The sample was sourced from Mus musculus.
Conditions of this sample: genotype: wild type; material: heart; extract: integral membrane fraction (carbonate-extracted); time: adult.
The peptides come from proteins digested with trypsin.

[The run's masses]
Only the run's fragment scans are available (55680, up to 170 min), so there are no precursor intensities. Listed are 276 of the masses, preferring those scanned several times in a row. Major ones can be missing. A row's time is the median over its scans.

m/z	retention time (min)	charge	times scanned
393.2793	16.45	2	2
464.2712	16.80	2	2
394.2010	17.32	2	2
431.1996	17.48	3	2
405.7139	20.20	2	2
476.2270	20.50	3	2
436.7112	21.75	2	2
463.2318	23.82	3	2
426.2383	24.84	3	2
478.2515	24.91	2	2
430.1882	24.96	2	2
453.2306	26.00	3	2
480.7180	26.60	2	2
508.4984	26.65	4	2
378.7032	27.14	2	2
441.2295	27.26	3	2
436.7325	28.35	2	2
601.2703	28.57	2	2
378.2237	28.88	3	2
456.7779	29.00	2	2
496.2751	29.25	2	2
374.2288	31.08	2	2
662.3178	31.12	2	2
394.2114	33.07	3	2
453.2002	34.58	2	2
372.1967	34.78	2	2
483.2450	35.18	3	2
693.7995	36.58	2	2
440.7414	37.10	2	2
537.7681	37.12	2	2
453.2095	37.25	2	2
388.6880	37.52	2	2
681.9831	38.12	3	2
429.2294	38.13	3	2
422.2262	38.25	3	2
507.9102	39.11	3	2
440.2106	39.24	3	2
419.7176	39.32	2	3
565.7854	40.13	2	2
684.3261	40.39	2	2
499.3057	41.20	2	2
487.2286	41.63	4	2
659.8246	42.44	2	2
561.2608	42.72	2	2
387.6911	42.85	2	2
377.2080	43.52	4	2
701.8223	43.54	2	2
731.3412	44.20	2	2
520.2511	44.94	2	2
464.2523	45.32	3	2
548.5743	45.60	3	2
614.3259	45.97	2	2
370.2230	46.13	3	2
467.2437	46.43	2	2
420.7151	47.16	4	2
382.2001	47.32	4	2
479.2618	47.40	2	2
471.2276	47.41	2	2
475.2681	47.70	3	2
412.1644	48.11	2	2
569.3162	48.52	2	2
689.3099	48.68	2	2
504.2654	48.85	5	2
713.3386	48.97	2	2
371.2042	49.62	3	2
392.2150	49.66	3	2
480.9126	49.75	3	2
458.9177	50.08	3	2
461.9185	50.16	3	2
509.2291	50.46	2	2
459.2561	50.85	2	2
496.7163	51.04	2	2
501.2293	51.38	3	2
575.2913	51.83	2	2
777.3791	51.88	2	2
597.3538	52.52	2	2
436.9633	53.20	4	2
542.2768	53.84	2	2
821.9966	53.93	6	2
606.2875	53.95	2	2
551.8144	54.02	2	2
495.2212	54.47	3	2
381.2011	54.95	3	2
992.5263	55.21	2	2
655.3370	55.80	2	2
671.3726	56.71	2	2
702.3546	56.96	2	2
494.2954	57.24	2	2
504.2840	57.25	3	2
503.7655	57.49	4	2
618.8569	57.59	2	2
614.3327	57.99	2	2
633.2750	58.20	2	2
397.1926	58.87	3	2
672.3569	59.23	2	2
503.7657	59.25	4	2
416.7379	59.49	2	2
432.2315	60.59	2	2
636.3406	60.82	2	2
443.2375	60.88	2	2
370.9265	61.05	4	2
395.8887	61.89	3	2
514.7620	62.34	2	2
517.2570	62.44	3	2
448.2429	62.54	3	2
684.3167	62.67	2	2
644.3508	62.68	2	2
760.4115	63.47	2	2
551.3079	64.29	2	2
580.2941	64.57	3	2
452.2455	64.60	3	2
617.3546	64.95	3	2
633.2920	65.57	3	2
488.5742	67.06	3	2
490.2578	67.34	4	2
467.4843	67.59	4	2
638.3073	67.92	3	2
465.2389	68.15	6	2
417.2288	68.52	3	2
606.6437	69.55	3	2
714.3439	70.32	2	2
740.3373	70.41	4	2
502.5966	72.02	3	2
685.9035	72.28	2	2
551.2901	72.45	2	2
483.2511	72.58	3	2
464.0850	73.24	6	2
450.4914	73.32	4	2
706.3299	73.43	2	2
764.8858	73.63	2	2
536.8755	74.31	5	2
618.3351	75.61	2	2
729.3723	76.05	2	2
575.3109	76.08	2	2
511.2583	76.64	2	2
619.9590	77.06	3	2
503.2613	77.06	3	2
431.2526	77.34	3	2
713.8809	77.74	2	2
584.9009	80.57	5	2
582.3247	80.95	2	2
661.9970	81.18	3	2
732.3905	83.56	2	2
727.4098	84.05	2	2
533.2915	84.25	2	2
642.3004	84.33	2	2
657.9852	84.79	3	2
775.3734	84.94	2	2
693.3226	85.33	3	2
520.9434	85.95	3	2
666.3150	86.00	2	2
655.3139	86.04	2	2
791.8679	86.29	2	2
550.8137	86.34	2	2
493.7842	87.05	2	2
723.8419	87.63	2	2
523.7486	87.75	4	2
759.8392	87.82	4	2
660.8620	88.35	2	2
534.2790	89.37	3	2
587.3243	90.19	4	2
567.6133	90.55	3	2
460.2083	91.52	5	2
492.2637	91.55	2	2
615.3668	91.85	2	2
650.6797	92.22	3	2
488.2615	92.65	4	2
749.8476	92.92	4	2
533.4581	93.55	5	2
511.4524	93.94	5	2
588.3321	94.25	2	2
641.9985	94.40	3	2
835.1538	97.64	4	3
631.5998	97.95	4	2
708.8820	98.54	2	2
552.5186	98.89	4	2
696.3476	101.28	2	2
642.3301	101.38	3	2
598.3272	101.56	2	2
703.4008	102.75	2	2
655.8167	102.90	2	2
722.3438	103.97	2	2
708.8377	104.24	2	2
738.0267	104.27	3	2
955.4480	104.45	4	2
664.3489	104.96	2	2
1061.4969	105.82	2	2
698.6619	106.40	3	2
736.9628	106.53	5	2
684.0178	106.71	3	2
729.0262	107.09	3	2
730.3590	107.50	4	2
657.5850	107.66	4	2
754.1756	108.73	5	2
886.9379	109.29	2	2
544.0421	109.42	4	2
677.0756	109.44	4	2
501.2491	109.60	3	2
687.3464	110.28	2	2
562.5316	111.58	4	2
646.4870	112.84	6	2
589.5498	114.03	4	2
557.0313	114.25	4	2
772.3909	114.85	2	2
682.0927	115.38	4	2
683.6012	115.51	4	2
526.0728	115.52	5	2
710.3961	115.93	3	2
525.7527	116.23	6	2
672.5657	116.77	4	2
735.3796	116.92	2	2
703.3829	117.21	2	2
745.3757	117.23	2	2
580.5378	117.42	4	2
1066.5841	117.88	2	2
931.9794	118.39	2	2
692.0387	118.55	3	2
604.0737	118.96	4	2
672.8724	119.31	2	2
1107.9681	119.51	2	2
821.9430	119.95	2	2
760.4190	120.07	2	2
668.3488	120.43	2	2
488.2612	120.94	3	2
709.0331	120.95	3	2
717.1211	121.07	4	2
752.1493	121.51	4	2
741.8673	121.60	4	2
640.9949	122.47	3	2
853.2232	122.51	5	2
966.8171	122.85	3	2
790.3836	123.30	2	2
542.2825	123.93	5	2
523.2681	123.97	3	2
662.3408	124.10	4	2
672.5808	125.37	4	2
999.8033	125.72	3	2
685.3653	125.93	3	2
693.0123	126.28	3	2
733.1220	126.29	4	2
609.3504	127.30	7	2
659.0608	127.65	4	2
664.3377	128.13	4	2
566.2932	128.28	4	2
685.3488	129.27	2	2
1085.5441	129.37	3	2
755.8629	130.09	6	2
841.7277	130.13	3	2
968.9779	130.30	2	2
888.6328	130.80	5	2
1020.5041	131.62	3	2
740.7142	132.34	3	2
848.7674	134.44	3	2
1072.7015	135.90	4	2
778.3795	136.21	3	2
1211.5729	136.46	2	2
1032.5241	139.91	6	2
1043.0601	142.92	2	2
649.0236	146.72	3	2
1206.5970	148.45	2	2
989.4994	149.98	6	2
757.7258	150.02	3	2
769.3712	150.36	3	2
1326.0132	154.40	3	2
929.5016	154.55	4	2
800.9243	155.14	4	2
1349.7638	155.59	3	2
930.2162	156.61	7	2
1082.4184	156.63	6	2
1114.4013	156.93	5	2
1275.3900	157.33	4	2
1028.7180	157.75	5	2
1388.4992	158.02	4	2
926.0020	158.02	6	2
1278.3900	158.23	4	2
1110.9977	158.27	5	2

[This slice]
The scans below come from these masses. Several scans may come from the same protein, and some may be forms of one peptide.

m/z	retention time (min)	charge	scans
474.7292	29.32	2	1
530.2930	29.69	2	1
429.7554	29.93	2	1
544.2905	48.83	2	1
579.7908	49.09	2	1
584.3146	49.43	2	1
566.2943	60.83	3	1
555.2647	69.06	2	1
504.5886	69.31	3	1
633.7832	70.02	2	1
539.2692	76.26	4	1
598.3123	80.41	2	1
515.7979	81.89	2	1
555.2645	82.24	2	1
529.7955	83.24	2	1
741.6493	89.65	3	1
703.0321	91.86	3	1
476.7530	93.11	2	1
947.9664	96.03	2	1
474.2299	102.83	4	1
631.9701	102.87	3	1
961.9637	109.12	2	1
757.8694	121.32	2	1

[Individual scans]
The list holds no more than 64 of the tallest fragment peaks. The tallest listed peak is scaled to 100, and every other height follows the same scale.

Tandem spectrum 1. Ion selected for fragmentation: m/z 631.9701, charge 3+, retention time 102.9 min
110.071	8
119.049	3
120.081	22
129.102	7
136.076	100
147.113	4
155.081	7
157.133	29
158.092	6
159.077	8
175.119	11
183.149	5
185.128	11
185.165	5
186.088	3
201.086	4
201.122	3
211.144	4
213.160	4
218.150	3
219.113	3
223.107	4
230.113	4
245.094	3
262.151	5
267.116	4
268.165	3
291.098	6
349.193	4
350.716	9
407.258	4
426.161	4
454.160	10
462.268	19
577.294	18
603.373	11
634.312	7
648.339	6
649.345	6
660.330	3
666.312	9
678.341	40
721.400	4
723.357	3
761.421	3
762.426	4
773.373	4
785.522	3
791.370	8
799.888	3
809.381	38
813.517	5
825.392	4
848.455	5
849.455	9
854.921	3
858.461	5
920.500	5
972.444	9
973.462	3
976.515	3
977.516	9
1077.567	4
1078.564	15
Proposed peptide: not identified

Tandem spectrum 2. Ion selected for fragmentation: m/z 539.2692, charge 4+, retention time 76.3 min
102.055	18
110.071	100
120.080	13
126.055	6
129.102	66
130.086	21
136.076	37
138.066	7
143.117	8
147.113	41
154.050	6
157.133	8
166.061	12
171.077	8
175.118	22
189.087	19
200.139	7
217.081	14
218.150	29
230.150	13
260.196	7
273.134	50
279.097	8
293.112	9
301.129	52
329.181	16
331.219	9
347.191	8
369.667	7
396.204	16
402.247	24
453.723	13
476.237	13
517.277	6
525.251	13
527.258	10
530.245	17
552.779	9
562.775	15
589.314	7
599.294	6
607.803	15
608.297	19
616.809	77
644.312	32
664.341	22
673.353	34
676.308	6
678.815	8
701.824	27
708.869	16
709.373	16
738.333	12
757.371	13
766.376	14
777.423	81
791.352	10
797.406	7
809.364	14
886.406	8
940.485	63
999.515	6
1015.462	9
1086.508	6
Proposed peptide: TKYETDAIQRTEELEEAK (prob. 99%)
From: Myosin-6 (Myh6, Q02566) (or a close relative)
Identified fragments: y10 2+ 616.809; y1-H2O 129.102; y1 147.113; immonium Y 136.076; y11 2+ 673.353; y2 218.150; y11-H2O 2+ 664.341; y1-NH3 130.086; y10-NH3 2+ 608.297; immonium E 102.055; y12 2+ isotope 709.373; y12 2+ 708.869; y3-H2O 329.181; y10-H2O 2+ 607.803; b7 809.364; y13 2+ 766.376; y4 476.237; b2 230.150; y13-H2O 2+ 757.371; b6 738.333; b7-H2O 791.352; y9 2+ 552.779; y3 347.191; y2-H2O 200.139; y5 589.314; b6 2+ 369.667
Likely co-fragmented peptide: HYLFDVQR, charge 2, m/z 539.28; its peaks: y1 175.118; b2 301.129; y3 402.247; b5 676.308; y6 777.423; y7 940.485

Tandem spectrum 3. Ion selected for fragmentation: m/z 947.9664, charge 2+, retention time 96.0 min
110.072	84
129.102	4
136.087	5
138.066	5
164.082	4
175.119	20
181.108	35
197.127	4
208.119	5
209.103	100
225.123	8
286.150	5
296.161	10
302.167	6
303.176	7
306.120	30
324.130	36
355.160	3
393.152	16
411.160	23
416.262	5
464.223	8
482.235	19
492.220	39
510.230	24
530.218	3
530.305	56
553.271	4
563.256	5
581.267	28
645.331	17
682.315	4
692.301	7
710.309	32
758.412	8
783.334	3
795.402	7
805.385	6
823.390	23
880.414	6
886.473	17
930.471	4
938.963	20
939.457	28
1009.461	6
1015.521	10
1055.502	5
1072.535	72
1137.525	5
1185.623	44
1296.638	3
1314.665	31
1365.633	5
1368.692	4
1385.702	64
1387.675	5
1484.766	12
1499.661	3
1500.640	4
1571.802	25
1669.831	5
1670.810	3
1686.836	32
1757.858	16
Proposed peptide: HADSVAELGEQIDNLQR (prob. 99%)
From: Myosin-6 (Myh6, Q02566) (or a close relative)
Identified fragments: b2 209.103; immonium H 110.072; y9 1072.535; y12 1385.702; y4 530.305; y10 1185.623; b5-H2O 492.220; b3 324.130; a2 181.108; b7 710.309; y15 1686.836; y11 1314.665; b3-H2O 306.120; precursor-NH3 2+ 939.457; b6 581.267; y14 1571.802; b5 510.230; b4 411.160; b8 823.390; y1 175.119; precursor-H2O 2+ 938.963; a5 482.235; y5 645.331; y7 886.473; y16 1757.858; b4-H2O 393.152; y13 1484.766; y8 1015.521; y6 758.412; y2 303.176; b7-H2O 692.301; a8 795.402; b10 1009.461; b8-H2O 805.385; b9 880.414; y3 416.262; b13 1365.633; y2-NH3 286.150; b11 1137.525; b6-H2O 563.256; y9-NH3 1055.502; a7 682.315; a6 553.271

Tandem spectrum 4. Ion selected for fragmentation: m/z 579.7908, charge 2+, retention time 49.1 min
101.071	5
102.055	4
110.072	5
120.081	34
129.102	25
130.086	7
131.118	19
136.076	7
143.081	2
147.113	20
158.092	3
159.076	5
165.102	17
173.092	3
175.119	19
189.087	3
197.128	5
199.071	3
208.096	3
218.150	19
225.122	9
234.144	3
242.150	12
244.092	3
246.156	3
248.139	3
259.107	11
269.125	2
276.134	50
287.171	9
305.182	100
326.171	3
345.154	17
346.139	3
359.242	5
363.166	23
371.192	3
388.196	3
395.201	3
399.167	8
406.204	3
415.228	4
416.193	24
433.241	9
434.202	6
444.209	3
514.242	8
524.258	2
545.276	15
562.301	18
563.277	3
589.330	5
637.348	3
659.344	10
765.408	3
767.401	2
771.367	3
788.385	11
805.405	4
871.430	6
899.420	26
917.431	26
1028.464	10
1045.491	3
Proposed peptide: LQT(fo)ENGELAR (prob. 90%)
From: Myosin-6 (Myh6, Q02566)
Identified fragments: y8-H2O 899.420; y8 917.431; y1 175.119; b2 242.150; y7 788.385; y6 659.344; y9-NH3 1028.464; b2-NH3 225.122; y9-H2O 2+ 514.242; immonium Q 101.071; y3 359.242; immonium E 102.055; y2 246.156; y1-NH3 158.092; b3 371.192; y9 1045.491; y7-NH3 771.367

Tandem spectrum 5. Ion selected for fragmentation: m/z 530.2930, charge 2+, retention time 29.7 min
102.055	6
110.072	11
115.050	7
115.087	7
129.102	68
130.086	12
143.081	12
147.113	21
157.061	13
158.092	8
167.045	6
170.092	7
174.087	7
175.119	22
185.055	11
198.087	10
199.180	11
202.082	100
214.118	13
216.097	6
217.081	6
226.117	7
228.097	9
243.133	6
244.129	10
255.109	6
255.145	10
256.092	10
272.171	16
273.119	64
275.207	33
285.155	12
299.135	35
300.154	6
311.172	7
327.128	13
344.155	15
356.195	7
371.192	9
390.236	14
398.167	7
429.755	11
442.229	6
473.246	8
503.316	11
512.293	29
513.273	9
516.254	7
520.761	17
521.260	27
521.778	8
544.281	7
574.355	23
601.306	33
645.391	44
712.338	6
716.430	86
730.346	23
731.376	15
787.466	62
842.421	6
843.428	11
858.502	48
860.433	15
Proposed peptide: SNAAAAALDKK (prob. 99%)
From: Myosin-6 (Myh6, Q02566) (or a close relative)
Identified fragments: b2 202.082; y7 716.430; y1-H2O 129.102; b3 273.119; y8 787.466; y9 858.502; y6 645.391; y2 275.207; y5 574.355; y1 147.113; b4 344.155; y3 390.236; internal-AAA 214.118; b4-NH3 327.128; internal-AA 143.081; y1-NH3 130.086; internal-AAAA 285.155; y4 503.316; b2-NH3 185.055; y9 2+ 429.755; internal-DK 244.129; b3-NH3 256.092; internal-AALD 371.192; precursor-NH3 2+ 521.778; internal-AA-CO 115.087; a2 174.087; b5-NH3 398.167; b3-H2O 255.109; internal-ALD 300.154
Likely co-fragmented peptide: QSLEGASNPR, charge 2, m/z 529.76; its peaks: y1 175.119; b2 216.097; y2 272.171; y4 473.246; y5 544.281; y6 601.306; y7 730.346; y8 843.428

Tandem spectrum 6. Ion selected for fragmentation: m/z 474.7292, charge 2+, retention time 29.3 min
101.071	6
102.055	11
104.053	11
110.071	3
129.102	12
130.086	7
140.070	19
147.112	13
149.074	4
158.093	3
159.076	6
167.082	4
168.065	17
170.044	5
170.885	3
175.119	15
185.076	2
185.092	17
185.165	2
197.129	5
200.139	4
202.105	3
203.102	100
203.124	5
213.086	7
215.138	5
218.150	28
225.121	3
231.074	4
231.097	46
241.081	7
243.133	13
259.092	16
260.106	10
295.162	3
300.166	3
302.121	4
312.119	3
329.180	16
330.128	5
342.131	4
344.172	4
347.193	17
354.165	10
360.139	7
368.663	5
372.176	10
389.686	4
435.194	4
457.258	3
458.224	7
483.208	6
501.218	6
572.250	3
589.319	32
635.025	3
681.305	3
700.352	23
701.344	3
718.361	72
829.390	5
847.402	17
Against scan 2, this peptide measures about 1205.60 Da lighter. Shared peaks include that scan's y1, y2, y3 and y5.
Proposed peptide: TEELEEAK (prob. 99%)
From: Myosin-6 (Myh6, Q02566) (or a close relative)
Identified fragments: a2 203.102; y6 718.361; b2 231.097; y5 589.319; y2 218.150; y6-H2O 700.352; y7 847.402; y3 347.193; y3-H2O 329.180; internal-EE 259.092; internal-EL 243.133; y1 147.112; y1-H2O 129.102; immonium E 102.055; internal-EEL-H2O 354.165; internal-EEL 372.176; b3 360.139; b2-H2O 213.086; y4-H2O 458.224; internal-EE-H2O 241.081; y1-NH3 130.086; internal-EELE 501.218; internal-EEA 330.128; y7-H2O 829.390; internal-EL-CO 215.138; y2-H2O 200.139; b3-H2O 342.131; y5 2+ 295.162; internal-EEA-H2O 312.119

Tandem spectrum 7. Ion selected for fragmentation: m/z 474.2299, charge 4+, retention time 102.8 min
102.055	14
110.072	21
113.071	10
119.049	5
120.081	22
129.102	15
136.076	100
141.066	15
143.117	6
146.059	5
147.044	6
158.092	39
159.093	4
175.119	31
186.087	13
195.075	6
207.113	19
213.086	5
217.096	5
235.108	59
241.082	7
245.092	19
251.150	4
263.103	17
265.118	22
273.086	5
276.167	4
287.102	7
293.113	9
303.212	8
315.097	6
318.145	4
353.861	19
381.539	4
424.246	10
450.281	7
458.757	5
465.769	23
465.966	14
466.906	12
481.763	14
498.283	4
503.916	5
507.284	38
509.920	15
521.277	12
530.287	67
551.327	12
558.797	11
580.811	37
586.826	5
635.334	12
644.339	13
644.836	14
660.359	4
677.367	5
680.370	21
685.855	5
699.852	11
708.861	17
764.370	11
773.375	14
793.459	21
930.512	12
Proposed peptide: NAYEES(fo)LEHLETFKR (prob. 90%)
From: Myosin-6 (Myh6, Q02566) (or a close relative)
Identified fragments: immonium Y 136.076; y8 2+ 530.287; internal-AY 235.108; a2 158.092; y1 175.119; y7 2+ 465.769; immonium F 120.081; internal-YE-CO 265.118; y5 680.370; y6 793.459; immonium H 110.072; internal-AY-CO 207.113; y8 3+ 353.861; y11 2+ 708.861; immonium E 102.055; y10 2+ isotope 644.836; y12 2+ 773.375; b2 186.087; y10 2+ 644.339; y10-H2O 2+ 635.334; y4 551.327; y8-H2O 2+ 521.277; y7 930.512; y12-H2O 2+ 764.370; y11-H2O 2+ 699.852; internal-YE 293.113; y2 303.212; y3 450.281; y9 2+ 586.826; y4 2+ 276.167; internal-HL 251.150

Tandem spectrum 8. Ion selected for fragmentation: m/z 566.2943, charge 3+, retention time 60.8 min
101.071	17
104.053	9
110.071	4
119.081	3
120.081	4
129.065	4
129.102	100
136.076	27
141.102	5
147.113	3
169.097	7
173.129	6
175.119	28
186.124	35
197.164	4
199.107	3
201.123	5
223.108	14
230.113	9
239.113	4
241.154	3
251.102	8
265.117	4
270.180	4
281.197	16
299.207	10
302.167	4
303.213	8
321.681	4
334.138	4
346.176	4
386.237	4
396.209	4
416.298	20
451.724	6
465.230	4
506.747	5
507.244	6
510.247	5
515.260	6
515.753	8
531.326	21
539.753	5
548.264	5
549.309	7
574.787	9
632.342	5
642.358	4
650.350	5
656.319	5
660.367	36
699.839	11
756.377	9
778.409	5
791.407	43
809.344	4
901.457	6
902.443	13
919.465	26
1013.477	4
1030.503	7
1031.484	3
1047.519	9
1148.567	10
Proposed peptide: GKLSYTQQMEDLKR (prob. 99%)
From: Myosin-6 (Myh6, Q02566)
Identified fragments: y6 791.407; y5 660.367; b2 186.124; y1 175.119; immonium Y 136.076; y7 919.465; y4 531.326; y3 416.298; immonium Q 101.071; b3-H2O 281.197; internal-SY-CO 223.108; y7-NH3 902.443; y11 2+ 699.839; b3 299.207; y9 1148.567; y8 1047.519; internal-TQ 230.113; immonium M 104.053; y9 2+ 574.787; y12 2+ 756.377; y8-NH3 2+ 515.753; y2 303.213; internal-SY 251.102; b5 549.309; y8-NH3 1030.503; b2-NH3 169.097; internal-LS-CO 173.129; y8-H2O 2+ 515.260; y7-NH3 2+ 451.724; y7-H2O 901.457; b6 650.350; internal-LS 201.123; b3-H2O 2+ 141.102; b7 778.409; b9-H2O 2+ 510.247; y10 2+ 656.319; b6-H2O 632.342; internal-YT 265.117; y5-H2O 2+ 321.681; y6 2+ 396.209; b4 386.237; internal-LSYT 465.230; y5-H2O 642.358

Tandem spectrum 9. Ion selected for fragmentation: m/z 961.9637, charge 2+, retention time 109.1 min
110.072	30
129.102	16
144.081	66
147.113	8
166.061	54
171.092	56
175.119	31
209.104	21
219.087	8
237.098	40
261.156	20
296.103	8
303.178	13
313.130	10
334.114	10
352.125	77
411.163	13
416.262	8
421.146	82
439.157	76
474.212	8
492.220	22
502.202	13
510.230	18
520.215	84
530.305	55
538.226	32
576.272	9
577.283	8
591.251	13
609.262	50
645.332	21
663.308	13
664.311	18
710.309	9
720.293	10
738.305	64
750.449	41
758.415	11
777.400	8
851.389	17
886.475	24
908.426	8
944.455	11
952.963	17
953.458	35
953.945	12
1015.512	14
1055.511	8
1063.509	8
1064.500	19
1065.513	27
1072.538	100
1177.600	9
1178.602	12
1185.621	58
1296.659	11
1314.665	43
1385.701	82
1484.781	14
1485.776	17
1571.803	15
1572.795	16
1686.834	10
Relative to scan 3, this peptide measures about 27.99 Da heavier. The peaks in common include that scan's y8, y9, y10, y11, y12, y13, y14 and y15. Shifted by that mass: scan 3's b2 to 237.098, b3 to 352.125, b4 to 439.157, b5 to 538.226, b6 to 609.262.
Proposed peptide: (fo)-HADSVAELGEQIDNLQR (prob. 90%)
From: Myosin-6 (Myh6, Q02566) (or a close relative)
Identified fragments: y9 1072.538; b5-H2O 520.215; b4-H2O 421.146; y12 1385.701; b3 352.125; b4 439.157; b7 738.305; y10 1185.621; y4 530.305; b1 166.061; b6 609.262; y11 1314.665; b2 237.098; precursor-NH3 2+ 953.458; b5 538.226; y1 175.119; immonium H 110.072; y7 886.475; y5 645.332; a2 209.104; b10-H2O 2+ 510.230; precursor-H2O 2+ 952.963; b8 851.389; y13 isotope 1485.776; y14 isotope 1572.795; y14 1571.803; y13 1484.781; y8 1015.512; a4 411.163; y2 303.178; b6-H2O 591.251; y6 758.415; y11-H2O 1296.659; b3-H2O 334.114; b7-H2O 720.293; y15 1686.834; a7 710.309; y3 416.262; y14-H2O 2+ 777.400; y9-NH3 1055.511; b2-H2O 219.087

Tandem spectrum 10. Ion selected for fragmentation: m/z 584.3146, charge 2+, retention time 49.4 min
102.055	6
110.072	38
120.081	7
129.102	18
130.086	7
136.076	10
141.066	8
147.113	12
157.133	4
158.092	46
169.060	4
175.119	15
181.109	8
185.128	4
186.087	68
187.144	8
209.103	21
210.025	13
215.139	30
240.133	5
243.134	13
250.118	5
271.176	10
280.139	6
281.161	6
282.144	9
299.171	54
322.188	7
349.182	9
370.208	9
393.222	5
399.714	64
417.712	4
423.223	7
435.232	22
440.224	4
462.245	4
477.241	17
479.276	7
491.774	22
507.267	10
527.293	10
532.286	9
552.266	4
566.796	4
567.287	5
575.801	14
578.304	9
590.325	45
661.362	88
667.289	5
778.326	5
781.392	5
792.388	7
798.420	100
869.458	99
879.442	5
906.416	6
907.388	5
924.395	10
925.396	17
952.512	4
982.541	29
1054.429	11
Proposed peptide: NALAHALQSSR (prob. 99%)
From: Myosin-6 (Myh6, Q02566) (or a close relative)
Identified fragments: y7 798.420; y8 869.458; y6 661.362; b2 186.087; y7 2+ 399.714; b3 299.171; a2 158.092; y5 590.325; immonium H 110.072; y9 982.541; y8 2+ 435.232; y9 2+ 491.774; internal-AH 209.103; y4 477.241; y1 175.119; precursor-NH3 2+ 575.801; b5 507.267; a3 271.176; y10 2+ 527.293; y3 349.182; b4 370.208; b6 578.304; b3-NH3 282.144; internal-AH-CO 181.109; internal-LAH 322.188; b3-H2O 281.161; internal-AHA 280.139; y7-NH3 781.392; internal-ALAH 393.222; internal-AL 185.128; internal-AL-CO 157.133; b2-NH3 169.060

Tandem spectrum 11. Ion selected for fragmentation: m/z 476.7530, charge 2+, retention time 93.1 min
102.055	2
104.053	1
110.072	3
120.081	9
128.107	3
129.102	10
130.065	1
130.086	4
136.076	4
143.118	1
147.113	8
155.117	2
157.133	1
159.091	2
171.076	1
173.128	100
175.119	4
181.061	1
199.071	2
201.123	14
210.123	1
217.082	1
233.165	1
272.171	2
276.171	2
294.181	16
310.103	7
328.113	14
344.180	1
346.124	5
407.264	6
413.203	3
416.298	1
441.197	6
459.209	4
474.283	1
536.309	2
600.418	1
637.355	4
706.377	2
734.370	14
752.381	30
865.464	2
Proposed peptide: SLS(fo)TELFK (prob. 45%); else SLS(fo)TEIFK (prob. 45%)
From: Myosin-6 (Myh6, Q02566) (or a close relative)
Identified fragments (top candidate): a2 173.128; y6 752.381; y2 294.181; y6-H2O 734.370; internal-S(fo)TE-H2O 328.113; b2 201.123; y1-H2O 129.102; immonium F 120.081; y1 147.113; y3 407.264; internal-S(fo)TE 346.124; internal-LS(fo)TE 459.209; y1-NH3 130.086; y5 637.355; y7 865.464; internal-S(fo)T-H2O 199.071; y2-H2O 276.171; immonium E 102.055; y4 536.309; internal-TEL 344.180; internal-S(fo)T 217.082

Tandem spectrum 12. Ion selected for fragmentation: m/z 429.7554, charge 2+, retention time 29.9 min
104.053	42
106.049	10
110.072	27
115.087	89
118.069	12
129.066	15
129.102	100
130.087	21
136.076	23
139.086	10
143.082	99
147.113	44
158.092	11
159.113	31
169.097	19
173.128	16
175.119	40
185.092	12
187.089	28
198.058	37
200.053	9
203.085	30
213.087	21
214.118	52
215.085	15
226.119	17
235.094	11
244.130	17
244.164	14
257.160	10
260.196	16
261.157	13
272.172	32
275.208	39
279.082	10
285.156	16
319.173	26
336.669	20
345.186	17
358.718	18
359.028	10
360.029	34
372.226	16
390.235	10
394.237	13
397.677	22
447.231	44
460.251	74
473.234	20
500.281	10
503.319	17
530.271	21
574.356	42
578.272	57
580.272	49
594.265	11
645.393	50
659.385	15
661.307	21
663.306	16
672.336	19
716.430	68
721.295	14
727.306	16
Compared with scan 5, this peptide measures about 201.08 Da lighter. Shared peaks include that scan's y1, y2, y3, y4, y5, y6 and y7. Shifted by that mass: scan 5's b4 to 143.082 (b2 here).
Proposed peptide: AAAAALDKK (prob. 99%)
From: Myosin-6 (Myh6, Q02566) (or a close relative)
Identified fragments: y1-H2O 129.102; b2 143.082; a2 115.087; y7 716.430; b3 214.118; y6 645.393; y1 147.113; y5 574.356; y2 275.208; y1-NH3 130.087; y7 2+ 358.718; y4 503.319; b4 285.156; y3-H2O 372.226; y8 2+ 394.237; y3 390.235; a4 257.160

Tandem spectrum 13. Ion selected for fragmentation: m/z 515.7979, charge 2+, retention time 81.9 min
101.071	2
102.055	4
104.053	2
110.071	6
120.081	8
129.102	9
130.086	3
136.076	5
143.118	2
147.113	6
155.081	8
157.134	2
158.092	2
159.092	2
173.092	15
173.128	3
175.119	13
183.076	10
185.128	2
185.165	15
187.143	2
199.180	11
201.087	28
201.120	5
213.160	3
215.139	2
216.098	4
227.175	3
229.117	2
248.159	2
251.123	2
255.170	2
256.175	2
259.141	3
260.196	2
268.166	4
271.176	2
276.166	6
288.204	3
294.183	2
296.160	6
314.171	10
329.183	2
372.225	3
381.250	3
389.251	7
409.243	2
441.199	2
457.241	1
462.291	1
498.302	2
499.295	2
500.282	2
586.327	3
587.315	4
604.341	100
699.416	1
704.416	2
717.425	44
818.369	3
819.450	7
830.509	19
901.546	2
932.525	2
Proposed peptide: EALISQLTR (prob. 99%)
From: Myosin-6 (Myh6, Q02566) (or a close relative)
Identified fragments: y5 604.341; y6 717.425; b2 201.087; y7 830.509; a2 173.092; y1 175.119; internal-LI-CO 199.180; b3 314.171; b2-H2O 183.076; y3 389.251; y2 276.166; b3-H2O 296.160; internal-SQ 216.098; a1 102.055; y5-NH3 587.315; internal-LI 227.175; y5-H2O 586.327; y3-NH3 372.225; y2-NH3 259.141; immonium Q 101.071; internal-ISQ 329.183; y1-NH3 158.092; internal-AL-CO 157.134; y4-H2O 499.295; internal-AL 185.128; y8 901.546; y4-NH3 500.282; internal-LT 215.139; b4-H2O 409.243; internal-LT-CO 187.143; y6-H2O 699.416
Likely co-fragmented peptide: VLDELTLTK, charge 2, m/z 516.30; its peaks: y1 147.113; b2 213.160; y2 248.159; y4 462.291; y6 704.416; y7 819.450; y8 932.525

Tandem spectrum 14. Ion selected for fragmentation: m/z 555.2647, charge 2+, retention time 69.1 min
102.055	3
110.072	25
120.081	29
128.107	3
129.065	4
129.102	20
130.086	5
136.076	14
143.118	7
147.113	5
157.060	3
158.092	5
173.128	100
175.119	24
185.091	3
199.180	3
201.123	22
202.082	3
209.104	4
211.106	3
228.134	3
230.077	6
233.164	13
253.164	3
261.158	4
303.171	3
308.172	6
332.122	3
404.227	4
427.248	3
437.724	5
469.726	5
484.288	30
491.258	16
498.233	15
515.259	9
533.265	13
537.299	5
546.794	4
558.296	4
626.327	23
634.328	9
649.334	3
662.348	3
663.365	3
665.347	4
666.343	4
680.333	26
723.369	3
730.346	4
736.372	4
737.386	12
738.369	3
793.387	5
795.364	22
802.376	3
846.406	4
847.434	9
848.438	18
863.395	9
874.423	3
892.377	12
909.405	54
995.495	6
Proposed peptide: SLNDFT(fo)TQR (prob. 80%); else SLNDFTT(fo)QR (prob. 5%)
From: Myosin-6 (Myh6, Q02566)
Identified fragments (top candidate): a2 173.128; y7 909.405; immonium F 120.081; y5 680.333; y1 175.119; b2 201.123; y6 795.364; y4 533.265; y7-NH3 892.377; y4-H2O 515.259; internal-ND 230.077; y1-NH3 158.092; y3 404.227; internal-LN 228.134; internal-ND-CO 202.082

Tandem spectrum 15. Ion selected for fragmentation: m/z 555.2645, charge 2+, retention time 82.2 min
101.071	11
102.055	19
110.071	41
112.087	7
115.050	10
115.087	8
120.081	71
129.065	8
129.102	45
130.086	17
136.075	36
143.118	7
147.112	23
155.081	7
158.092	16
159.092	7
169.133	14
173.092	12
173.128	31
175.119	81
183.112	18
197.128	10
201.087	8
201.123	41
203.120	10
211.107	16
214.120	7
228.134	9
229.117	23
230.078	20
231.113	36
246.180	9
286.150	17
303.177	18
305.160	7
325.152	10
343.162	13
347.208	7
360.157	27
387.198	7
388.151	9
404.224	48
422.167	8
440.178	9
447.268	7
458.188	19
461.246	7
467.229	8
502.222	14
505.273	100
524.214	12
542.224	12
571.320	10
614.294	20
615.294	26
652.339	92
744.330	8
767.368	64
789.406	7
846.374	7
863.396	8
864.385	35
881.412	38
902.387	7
Proposed peptide: (fo)-SLNDFTTQR (prob. 75%); else S(fo)LNDFTTQR (prob. 15%)
From: Myosin-6 (Myh6, Q02566)
Identified fragments (top candidate): y4 505.273; y5 652.339; y1 175.119; immonium F 120.081; y6 767.368; y3 404.224; a2 201.123; y7 881.412; y7-NH3 864.385; b2 229.117; internal-ND 230.078; b4 458.188; y2 303.177; y2-NH3 286.150; y1-NH3 158.092; b2-H2O 211.107; b3 343.162; immonium Q 101.071; b3-H2O 325.152; b4-H2O 440.178; internal-LN 228.134; y7-H2O 863.396; y3-NH3 387.198; immonium R-NH3 112.087

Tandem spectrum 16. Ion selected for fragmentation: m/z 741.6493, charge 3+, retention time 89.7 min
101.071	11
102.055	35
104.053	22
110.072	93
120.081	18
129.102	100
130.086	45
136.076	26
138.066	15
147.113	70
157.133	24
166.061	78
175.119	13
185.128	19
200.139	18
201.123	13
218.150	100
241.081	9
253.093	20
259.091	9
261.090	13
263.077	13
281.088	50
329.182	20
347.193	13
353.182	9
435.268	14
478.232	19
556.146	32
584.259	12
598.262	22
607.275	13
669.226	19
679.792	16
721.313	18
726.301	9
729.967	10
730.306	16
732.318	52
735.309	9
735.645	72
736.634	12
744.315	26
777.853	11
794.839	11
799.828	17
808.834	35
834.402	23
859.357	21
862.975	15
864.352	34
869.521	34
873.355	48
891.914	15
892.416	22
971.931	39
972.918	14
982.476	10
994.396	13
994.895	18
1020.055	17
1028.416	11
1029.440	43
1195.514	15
Proposed peptide: (fo)-HDC(cam)DLLREQYEEEMEAK (prob. 85%); else other (prob. 15%)
From: Myosin-6 (Myh6, Q02566)
Identified fragments: y1-H2O 129.102; y2 218.150; immonium H 110.072; b1 166.061; precursor-H2O 3+ 735.645; y1 147.113; b2 281.088; b13 2+ 873.355; y1-NH3 130.086; y16 2+ 1029.440; y15 2+ 971.931; immonium E 102.055; b12 2+ 808.834; b13-H2O 2+ 864.352; b4 556.146; immonium Y 136.076; b11 2+ 744.315; y13 2+ 834.402; b9 2+ 598.262; immonium M 104.053; y14 2+ isotope 892.416; y3-H2O 329.182; a2 253.093; b5 669.226; y4 478.232; y11 2+ 721.313; b15-H2O 2+ isotope 994.895; y2-H2O 200.139; b12-H2O 2+ 799.828; b10 2+ 679.792; y14 2+ 891.914; a1 138.066; b9 1195.514; b2-H2O 263.077; y5 607.275; b15-H2O 2+ 994.396; y2-NH3 201.123; y3 347.193; internal-EM 261.090; immonium Q 101.071; y8 1028.416; y12 2+ 777.853; internal-EE 259.091; b11-H2O 2+ 735.309; internal-EE-H2O 241.081

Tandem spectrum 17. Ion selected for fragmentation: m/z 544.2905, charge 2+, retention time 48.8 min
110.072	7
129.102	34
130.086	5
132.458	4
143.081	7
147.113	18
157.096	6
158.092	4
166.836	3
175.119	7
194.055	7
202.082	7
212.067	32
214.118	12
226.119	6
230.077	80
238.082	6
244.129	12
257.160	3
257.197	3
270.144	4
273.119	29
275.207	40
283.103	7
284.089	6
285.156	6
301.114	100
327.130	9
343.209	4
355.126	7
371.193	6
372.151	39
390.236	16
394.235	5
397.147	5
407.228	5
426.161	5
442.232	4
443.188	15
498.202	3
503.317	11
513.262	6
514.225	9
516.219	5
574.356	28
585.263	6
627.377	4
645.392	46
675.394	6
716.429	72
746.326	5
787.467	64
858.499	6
Relative to scan 5, the neutral mass is about 27.99 Da heavier. The peaks in common include scan 5's y2, y3, y4, y5, y6, y7, y8 and y9. Moved by the same mass: that scan's b2 to 230.077, b3 to 301.114, b4 to 372.151.
Proposed peptide: (fo)-SNAAAAALDKK (prob. 85%); else other (prob. 15%)
From: Myosin-6 (Myh6, Q02566) (or a close relative)
Identified fragments: b3 301.114; b2 230.077; y7 716.429; y8 787.467; y6 645.392; y2 275.207; b4 372.151; y1-H2O 129.102; b2-H2O 212.067; a3 273.119; y5 574.356; y1 147.113; y3 390.236; b5 443.188; internal-AAA 214.118; internal-DK 244.129; y4 503.317; b6 514.225; b4-NH3 355.126; a2 202.082; b3-H2O 283.103; internal-AA 143.081; y9 858.499; b7 585.263; b3-NH3 284.089; internal-AALD 371.193; internal-AAAA 285.156; b5-NH3 426.161; y1-NH3 130.086; y8 2+ 394.235; y6-H2O 627.377; y2-H2O 257.197

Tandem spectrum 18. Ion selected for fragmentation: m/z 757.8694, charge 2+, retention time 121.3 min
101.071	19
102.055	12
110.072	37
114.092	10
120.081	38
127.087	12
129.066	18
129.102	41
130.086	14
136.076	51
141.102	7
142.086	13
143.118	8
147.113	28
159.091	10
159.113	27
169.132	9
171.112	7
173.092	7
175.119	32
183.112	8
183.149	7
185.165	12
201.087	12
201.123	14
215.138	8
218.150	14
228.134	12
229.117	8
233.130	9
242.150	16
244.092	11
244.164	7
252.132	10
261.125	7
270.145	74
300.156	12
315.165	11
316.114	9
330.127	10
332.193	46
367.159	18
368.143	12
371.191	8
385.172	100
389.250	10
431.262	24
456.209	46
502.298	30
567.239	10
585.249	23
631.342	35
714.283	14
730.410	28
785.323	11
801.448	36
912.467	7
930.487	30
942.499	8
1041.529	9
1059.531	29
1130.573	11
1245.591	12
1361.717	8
Proposed peptide: (fo)-LQDAEEAVEAVNAK (prob. 90%)
From: Myosin-6 (Myh6, Q02566) (or a close relative)
Identified fragments: b3 385.172; b2 270.145; b4 456.209; y3 332.193; y1-H2O 129.102; y8 801.448; y6 631.342; y9 930.487; y5 502.298; y10 1059.531; y1 147.113; y7 730.410; y4 431.262; b5 585.249; immonium Q 101.071; b3-H2O 367.159; a2 242.150; y1-NH3 130.086; y2-NH3 201.123; y2 218.150; b1 142.086; internal-EAV 300.156; immonium E 102.055; b3-NH3 368.143; internal-AE 201.087; y12 1245.591; y3-NH3 315.165; b7 785.323; internal-QD 244.092; y11 1130.573; a1 114.092; b2-H2O 252.132; internal-AEE 330.127; b5-H2O 567.239; y10-H2O 1041.529; internal-DAE 316.114; internal-VE 229.117; internal-AVEA 371.191; internal-AV-CO 143.118; y9-H2O 912.467; internal-AE-CO 173.092; internal-AV 171.112

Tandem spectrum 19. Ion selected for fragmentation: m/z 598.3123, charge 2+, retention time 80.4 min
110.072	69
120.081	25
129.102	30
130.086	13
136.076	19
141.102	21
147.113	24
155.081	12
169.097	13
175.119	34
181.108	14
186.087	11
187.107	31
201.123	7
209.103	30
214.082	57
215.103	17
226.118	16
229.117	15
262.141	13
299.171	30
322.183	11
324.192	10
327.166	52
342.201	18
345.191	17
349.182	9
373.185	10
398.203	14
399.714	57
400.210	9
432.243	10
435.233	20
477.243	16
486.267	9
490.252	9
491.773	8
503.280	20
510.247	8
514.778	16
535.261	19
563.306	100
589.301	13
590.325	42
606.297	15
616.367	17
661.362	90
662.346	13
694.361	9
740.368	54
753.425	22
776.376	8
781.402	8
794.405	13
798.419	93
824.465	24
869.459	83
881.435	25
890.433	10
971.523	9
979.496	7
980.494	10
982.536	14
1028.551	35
Compared with scan 10, the neutral mass is about 28.00 Da heavier. The peaks in common include that scan's y5, y6, y7, y7 2+, y8, y8 2+, y9 and y9 2+. Shifted by that mass: that scan's b2 to 214.082, b3 to 327.166, b4 to 398.203, b5 to 535.261, b6 to 606.297.
Proposed peptide: (fo)-NALAHALQSSR (prob. 90%)
From: Myosin-6 (Myh6, Q02566) (or a close relative)
Identified fragments: y7 798.419; y6 661.362; y8 869.459; immonium H 110.072; b2 214.082; y7 2+ 399.714; b3 327.166; y5 590.325; y1 175.119; a3 299.171; internal-AH 209.103; y8 2+ 435.233; b5 535.261; y4 477.243; b6 606.297; y9 982.536; internal-AH-CO 181.108; b4 398.203; precursor-H2O 2+ 589.301; y6-H2O 2+ 322.183; a2 186.087; y3 349.182; y9 2+ 491.773

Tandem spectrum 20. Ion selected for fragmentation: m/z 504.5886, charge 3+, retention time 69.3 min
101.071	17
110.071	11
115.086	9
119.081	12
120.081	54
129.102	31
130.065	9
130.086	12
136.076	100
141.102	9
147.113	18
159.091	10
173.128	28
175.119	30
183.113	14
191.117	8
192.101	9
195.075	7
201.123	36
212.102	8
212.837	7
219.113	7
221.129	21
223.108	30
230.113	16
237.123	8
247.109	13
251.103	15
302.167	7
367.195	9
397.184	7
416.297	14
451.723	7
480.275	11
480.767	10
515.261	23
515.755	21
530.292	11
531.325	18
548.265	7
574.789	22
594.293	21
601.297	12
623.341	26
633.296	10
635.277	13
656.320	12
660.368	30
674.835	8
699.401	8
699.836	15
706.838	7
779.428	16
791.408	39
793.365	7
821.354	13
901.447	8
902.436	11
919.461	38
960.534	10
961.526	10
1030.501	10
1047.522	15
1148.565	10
Relative to scan 8, the neutral mass is about 185.12 Da lighter. The peaks in common include that scan's y5, y6, y7, y8, y9, y9 2+, y10 2+ and y11 2+. Shifted by that mass: scan 8's b4 to 201.123 (b2 here).
Proposed peptide: LSYTQQMEDLKR (prob. 99%)
From: Myosin-6 (Myh6, Q02566)
Identified fragments: immonium Y 136.076; y6 791.408; y7 919.461; b2 201.123; internal-SY-CO 223.108; y1 175.119; y5 660.368; a2 173.128; y8-H2O 2+ 515.261; y9 2+ 574.789; y8-NH3 2+ 515.755; y4 531.325; immonium Q 101.071; internal-TQ 230.113; y8 1047.522; y11 2+ 699.836; internal-SY 251.103; y3 416.297; b2-H2O 183.113; y10 2+ 656.320; y7-NH3 902.436; y9 1148.565; y8-NH3 1030.501; internal-TQ-H2O 212.102; y7-H2O 901.447; y7-NH3 2+ 451.723

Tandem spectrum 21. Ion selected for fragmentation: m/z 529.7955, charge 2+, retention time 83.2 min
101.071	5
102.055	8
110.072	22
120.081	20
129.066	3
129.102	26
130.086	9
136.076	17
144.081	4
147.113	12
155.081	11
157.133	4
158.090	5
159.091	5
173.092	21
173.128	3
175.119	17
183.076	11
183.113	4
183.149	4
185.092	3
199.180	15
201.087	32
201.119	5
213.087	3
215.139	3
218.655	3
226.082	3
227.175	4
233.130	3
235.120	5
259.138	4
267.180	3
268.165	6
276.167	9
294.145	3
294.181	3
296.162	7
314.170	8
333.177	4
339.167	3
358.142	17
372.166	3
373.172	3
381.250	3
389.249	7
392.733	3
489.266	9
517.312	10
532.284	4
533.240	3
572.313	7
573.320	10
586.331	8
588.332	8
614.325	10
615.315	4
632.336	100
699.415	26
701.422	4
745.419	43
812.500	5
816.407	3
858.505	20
Relative to scan 13, the neutral mass is about 28.00 Da heavier. The peaks in common include scan 13's b2, b3, y1, y2 and y3. Moved by the same mass: that scan's y5 to 632.336, y6 to 745.419, y7 to 858.505.
Proposed peptide: EALIS(fo)QLTR (prob. 90%)
From: Myosin-6 (Myh6, Q02566) (or a close relative)
Identified fragments: y5 632.336; y6 745.419; b2 201.087; a2 173.092; y7 858.505; y1 175.119; internal-LI-CO 199.180; b2-H2O 183.076; y5-H2O 614.325; y4 517.312; y2 276.167; b3 314.170; a1 102.055; b3-H2O 296.162; y3 389.249; immonium Q 101.071; y1-NH3 158.090; y5-NH3 615.315; y2-NH3 259.138; internal-LI 227.175; internal-LT 215.139

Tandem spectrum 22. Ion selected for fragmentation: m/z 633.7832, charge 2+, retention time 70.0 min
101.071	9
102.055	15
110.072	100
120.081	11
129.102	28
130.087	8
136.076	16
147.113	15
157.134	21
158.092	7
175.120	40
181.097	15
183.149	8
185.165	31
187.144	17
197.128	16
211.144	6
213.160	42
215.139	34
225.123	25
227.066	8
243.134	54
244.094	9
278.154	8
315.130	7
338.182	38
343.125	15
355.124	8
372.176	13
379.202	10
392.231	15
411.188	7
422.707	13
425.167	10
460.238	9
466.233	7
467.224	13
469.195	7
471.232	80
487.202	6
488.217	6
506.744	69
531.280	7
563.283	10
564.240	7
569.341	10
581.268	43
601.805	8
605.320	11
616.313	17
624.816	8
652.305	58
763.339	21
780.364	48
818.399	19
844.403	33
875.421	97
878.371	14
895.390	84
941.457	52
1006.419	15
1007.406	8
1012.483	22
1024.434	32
Proposed peptide: (fo)-TLEDQANEYR (prob. 65%); else T(fo)LEDQANEYR (prob. 20%); else other (prob. 15%)
From: Myosin-6 (Myh6, Q02566)
Identified fragments (top candidate): y7 895.390; y5 652.305; b2 243.134; y6 780.364; y4 581.268; y1 175.120; y2 338.182; a2 215.139; y8 1024.434; b2-H2O 225.123; y6-NH3 763.339; immonium Y 136.076; a1 102.055; y8-H2O 1006.419; y7-NH3 878.371; b3 372.176; y3 467.224; immonium Q 101.071; y8-NH3 1007.406; b4-H2O 469.195; y4-NH3 564.240; y1-NH3 158.092; internal-DQA 315.130; b4 487.202

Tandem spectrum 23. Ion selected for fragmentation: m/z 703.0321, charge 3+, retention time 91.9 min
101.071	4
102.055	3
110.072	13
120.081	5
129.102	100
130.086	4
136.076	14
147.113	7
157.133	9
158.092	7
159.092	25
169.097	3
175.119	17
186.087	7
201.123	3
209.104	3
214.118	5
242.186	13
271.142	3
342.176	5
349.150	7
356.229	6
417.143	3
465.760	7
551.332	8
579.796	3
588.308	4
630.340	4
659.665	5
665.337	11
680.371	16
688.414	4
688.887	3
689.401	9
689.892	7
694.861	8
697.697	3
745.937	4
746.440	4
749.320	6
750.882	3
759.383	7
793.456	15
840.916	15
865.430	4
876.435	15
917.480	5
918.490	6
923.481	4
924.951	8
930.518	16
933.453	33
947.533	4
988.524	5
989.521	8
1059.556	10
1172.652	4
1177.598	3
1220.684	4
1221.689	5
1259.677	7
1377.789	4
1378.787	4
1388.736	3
Against scan 7, this peptide measures about 213.18 Da heavier. The peaks in common include scan 7's y1, y4, y5, y6, y7 and y7 2+.
Proposed peptide: LKNAYEESLEHLETFKR (prob. 99%)
From: Myosin-6 (Myh6, Q02566) (or a close relative)
Identified fragments: y15 2+ 933.453; y1 175.119; y7 930.518; y5 680.371; y13 2+ 840.916; y6 793.456; y14 2+ 876.435; immonium Y 136.076; b2 242.186; immonium H 110.072; y16 3+ 665.337; y8 1059.556; y4 551.332; y11 2+ 694.861; y15-NH3 2+ 924.951; y12 2+ 759.383; y1-NH3 158.092; y10 1259.677; y7 2+ 465.760; internal-NAY 349.150; internal-NA 186.087; b3 356.229; immonium F 120.081; y9 1172.652; y10 2+ 630.340; immonium E 102.055; internal-SL 201.123

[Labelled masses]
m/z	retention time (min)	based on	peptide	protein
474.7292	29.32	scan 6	TEELEEAK	Myh6 (or a close relative)
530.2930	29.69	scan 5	SNAAAAALDKK	Myh6 (or a close relative)
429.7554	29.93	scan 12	AAAAALDKK	Myh6 (or a close relative)
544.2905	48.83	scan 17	(fo)-SNAAAAALDKK	Myh6 (or a close relative)
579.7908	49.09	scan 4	LQT(fo)ENGELAR	Myh6
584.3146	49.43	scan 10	NALAHALQSSR	Myh6 (or a close relative)
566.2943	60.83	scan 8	GKLSYTQQMEDLKR	Myh6
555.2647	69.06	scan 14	SLNDFT(fo)TQR (site uncertain)	Myh6
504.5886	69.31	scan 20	LSYTQQMEDLKR	Myh6
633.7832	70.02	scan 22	(fo)-TLEDQANEYR (site uncertain)	Myh6
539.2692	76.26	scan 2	TKYETDAIQRTEELEEAK	Myh6 (or a close relative)
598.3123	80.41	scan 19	(fo)-NALAHALQSSR	Myh6 (or a close relative)
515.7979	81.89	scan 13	EALISQLTR	Myh6 (or a close relative)
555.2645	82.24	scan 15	(fo)-SLNDFTTQR (site uncertain)	Myh6
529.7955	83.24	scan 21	EALIS(fo)QLTR	Myh6 (or a close relative)
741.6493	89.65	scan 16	(fo)-HDC(cam)DLLREQYEEEMEAK	Myh6
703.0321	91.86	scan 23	LKNAYEESLEHLETFKR	Myh6 (or a close relative)
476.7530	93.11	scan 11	SLS(fo)TELFK (I or L uncertain)	Myh6 (or a close relative)
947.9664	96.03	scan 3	HADSVAELGEQIDNLQR	Myh6 (or a close relative)
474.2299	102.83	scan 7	NAYEES(fo)LEHLETFKR	Myh6 (or a close relative)
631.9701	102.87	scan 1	unknown	-
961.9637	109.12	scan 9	(fo)-HADSVAELGEQIDNLQR	Myh6 (or a close relative)
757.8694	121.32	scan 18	(fo)-LQDAEEAVEAVNAK	Myh6 (or a close relative)

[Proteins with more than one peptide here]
- Scans 2, 3, 4, 5, 6, 7, 8, 9, 10, 11, 12, 13, 14, 15, 16, 17, 18, 19, 20, 21, 22 and 23: 17 peptides of Myosin-6 (Myh6, Q02566). These scans cover residues 1198-1214, 1253-1262, 1271-1279, 1282-1291, 1297-1319, 1329-1356, 1375-1392, 1399-1412, 1437-1447 and 1478-1502 of its 1938 residues. 11 of the peptides could also come from a close relative.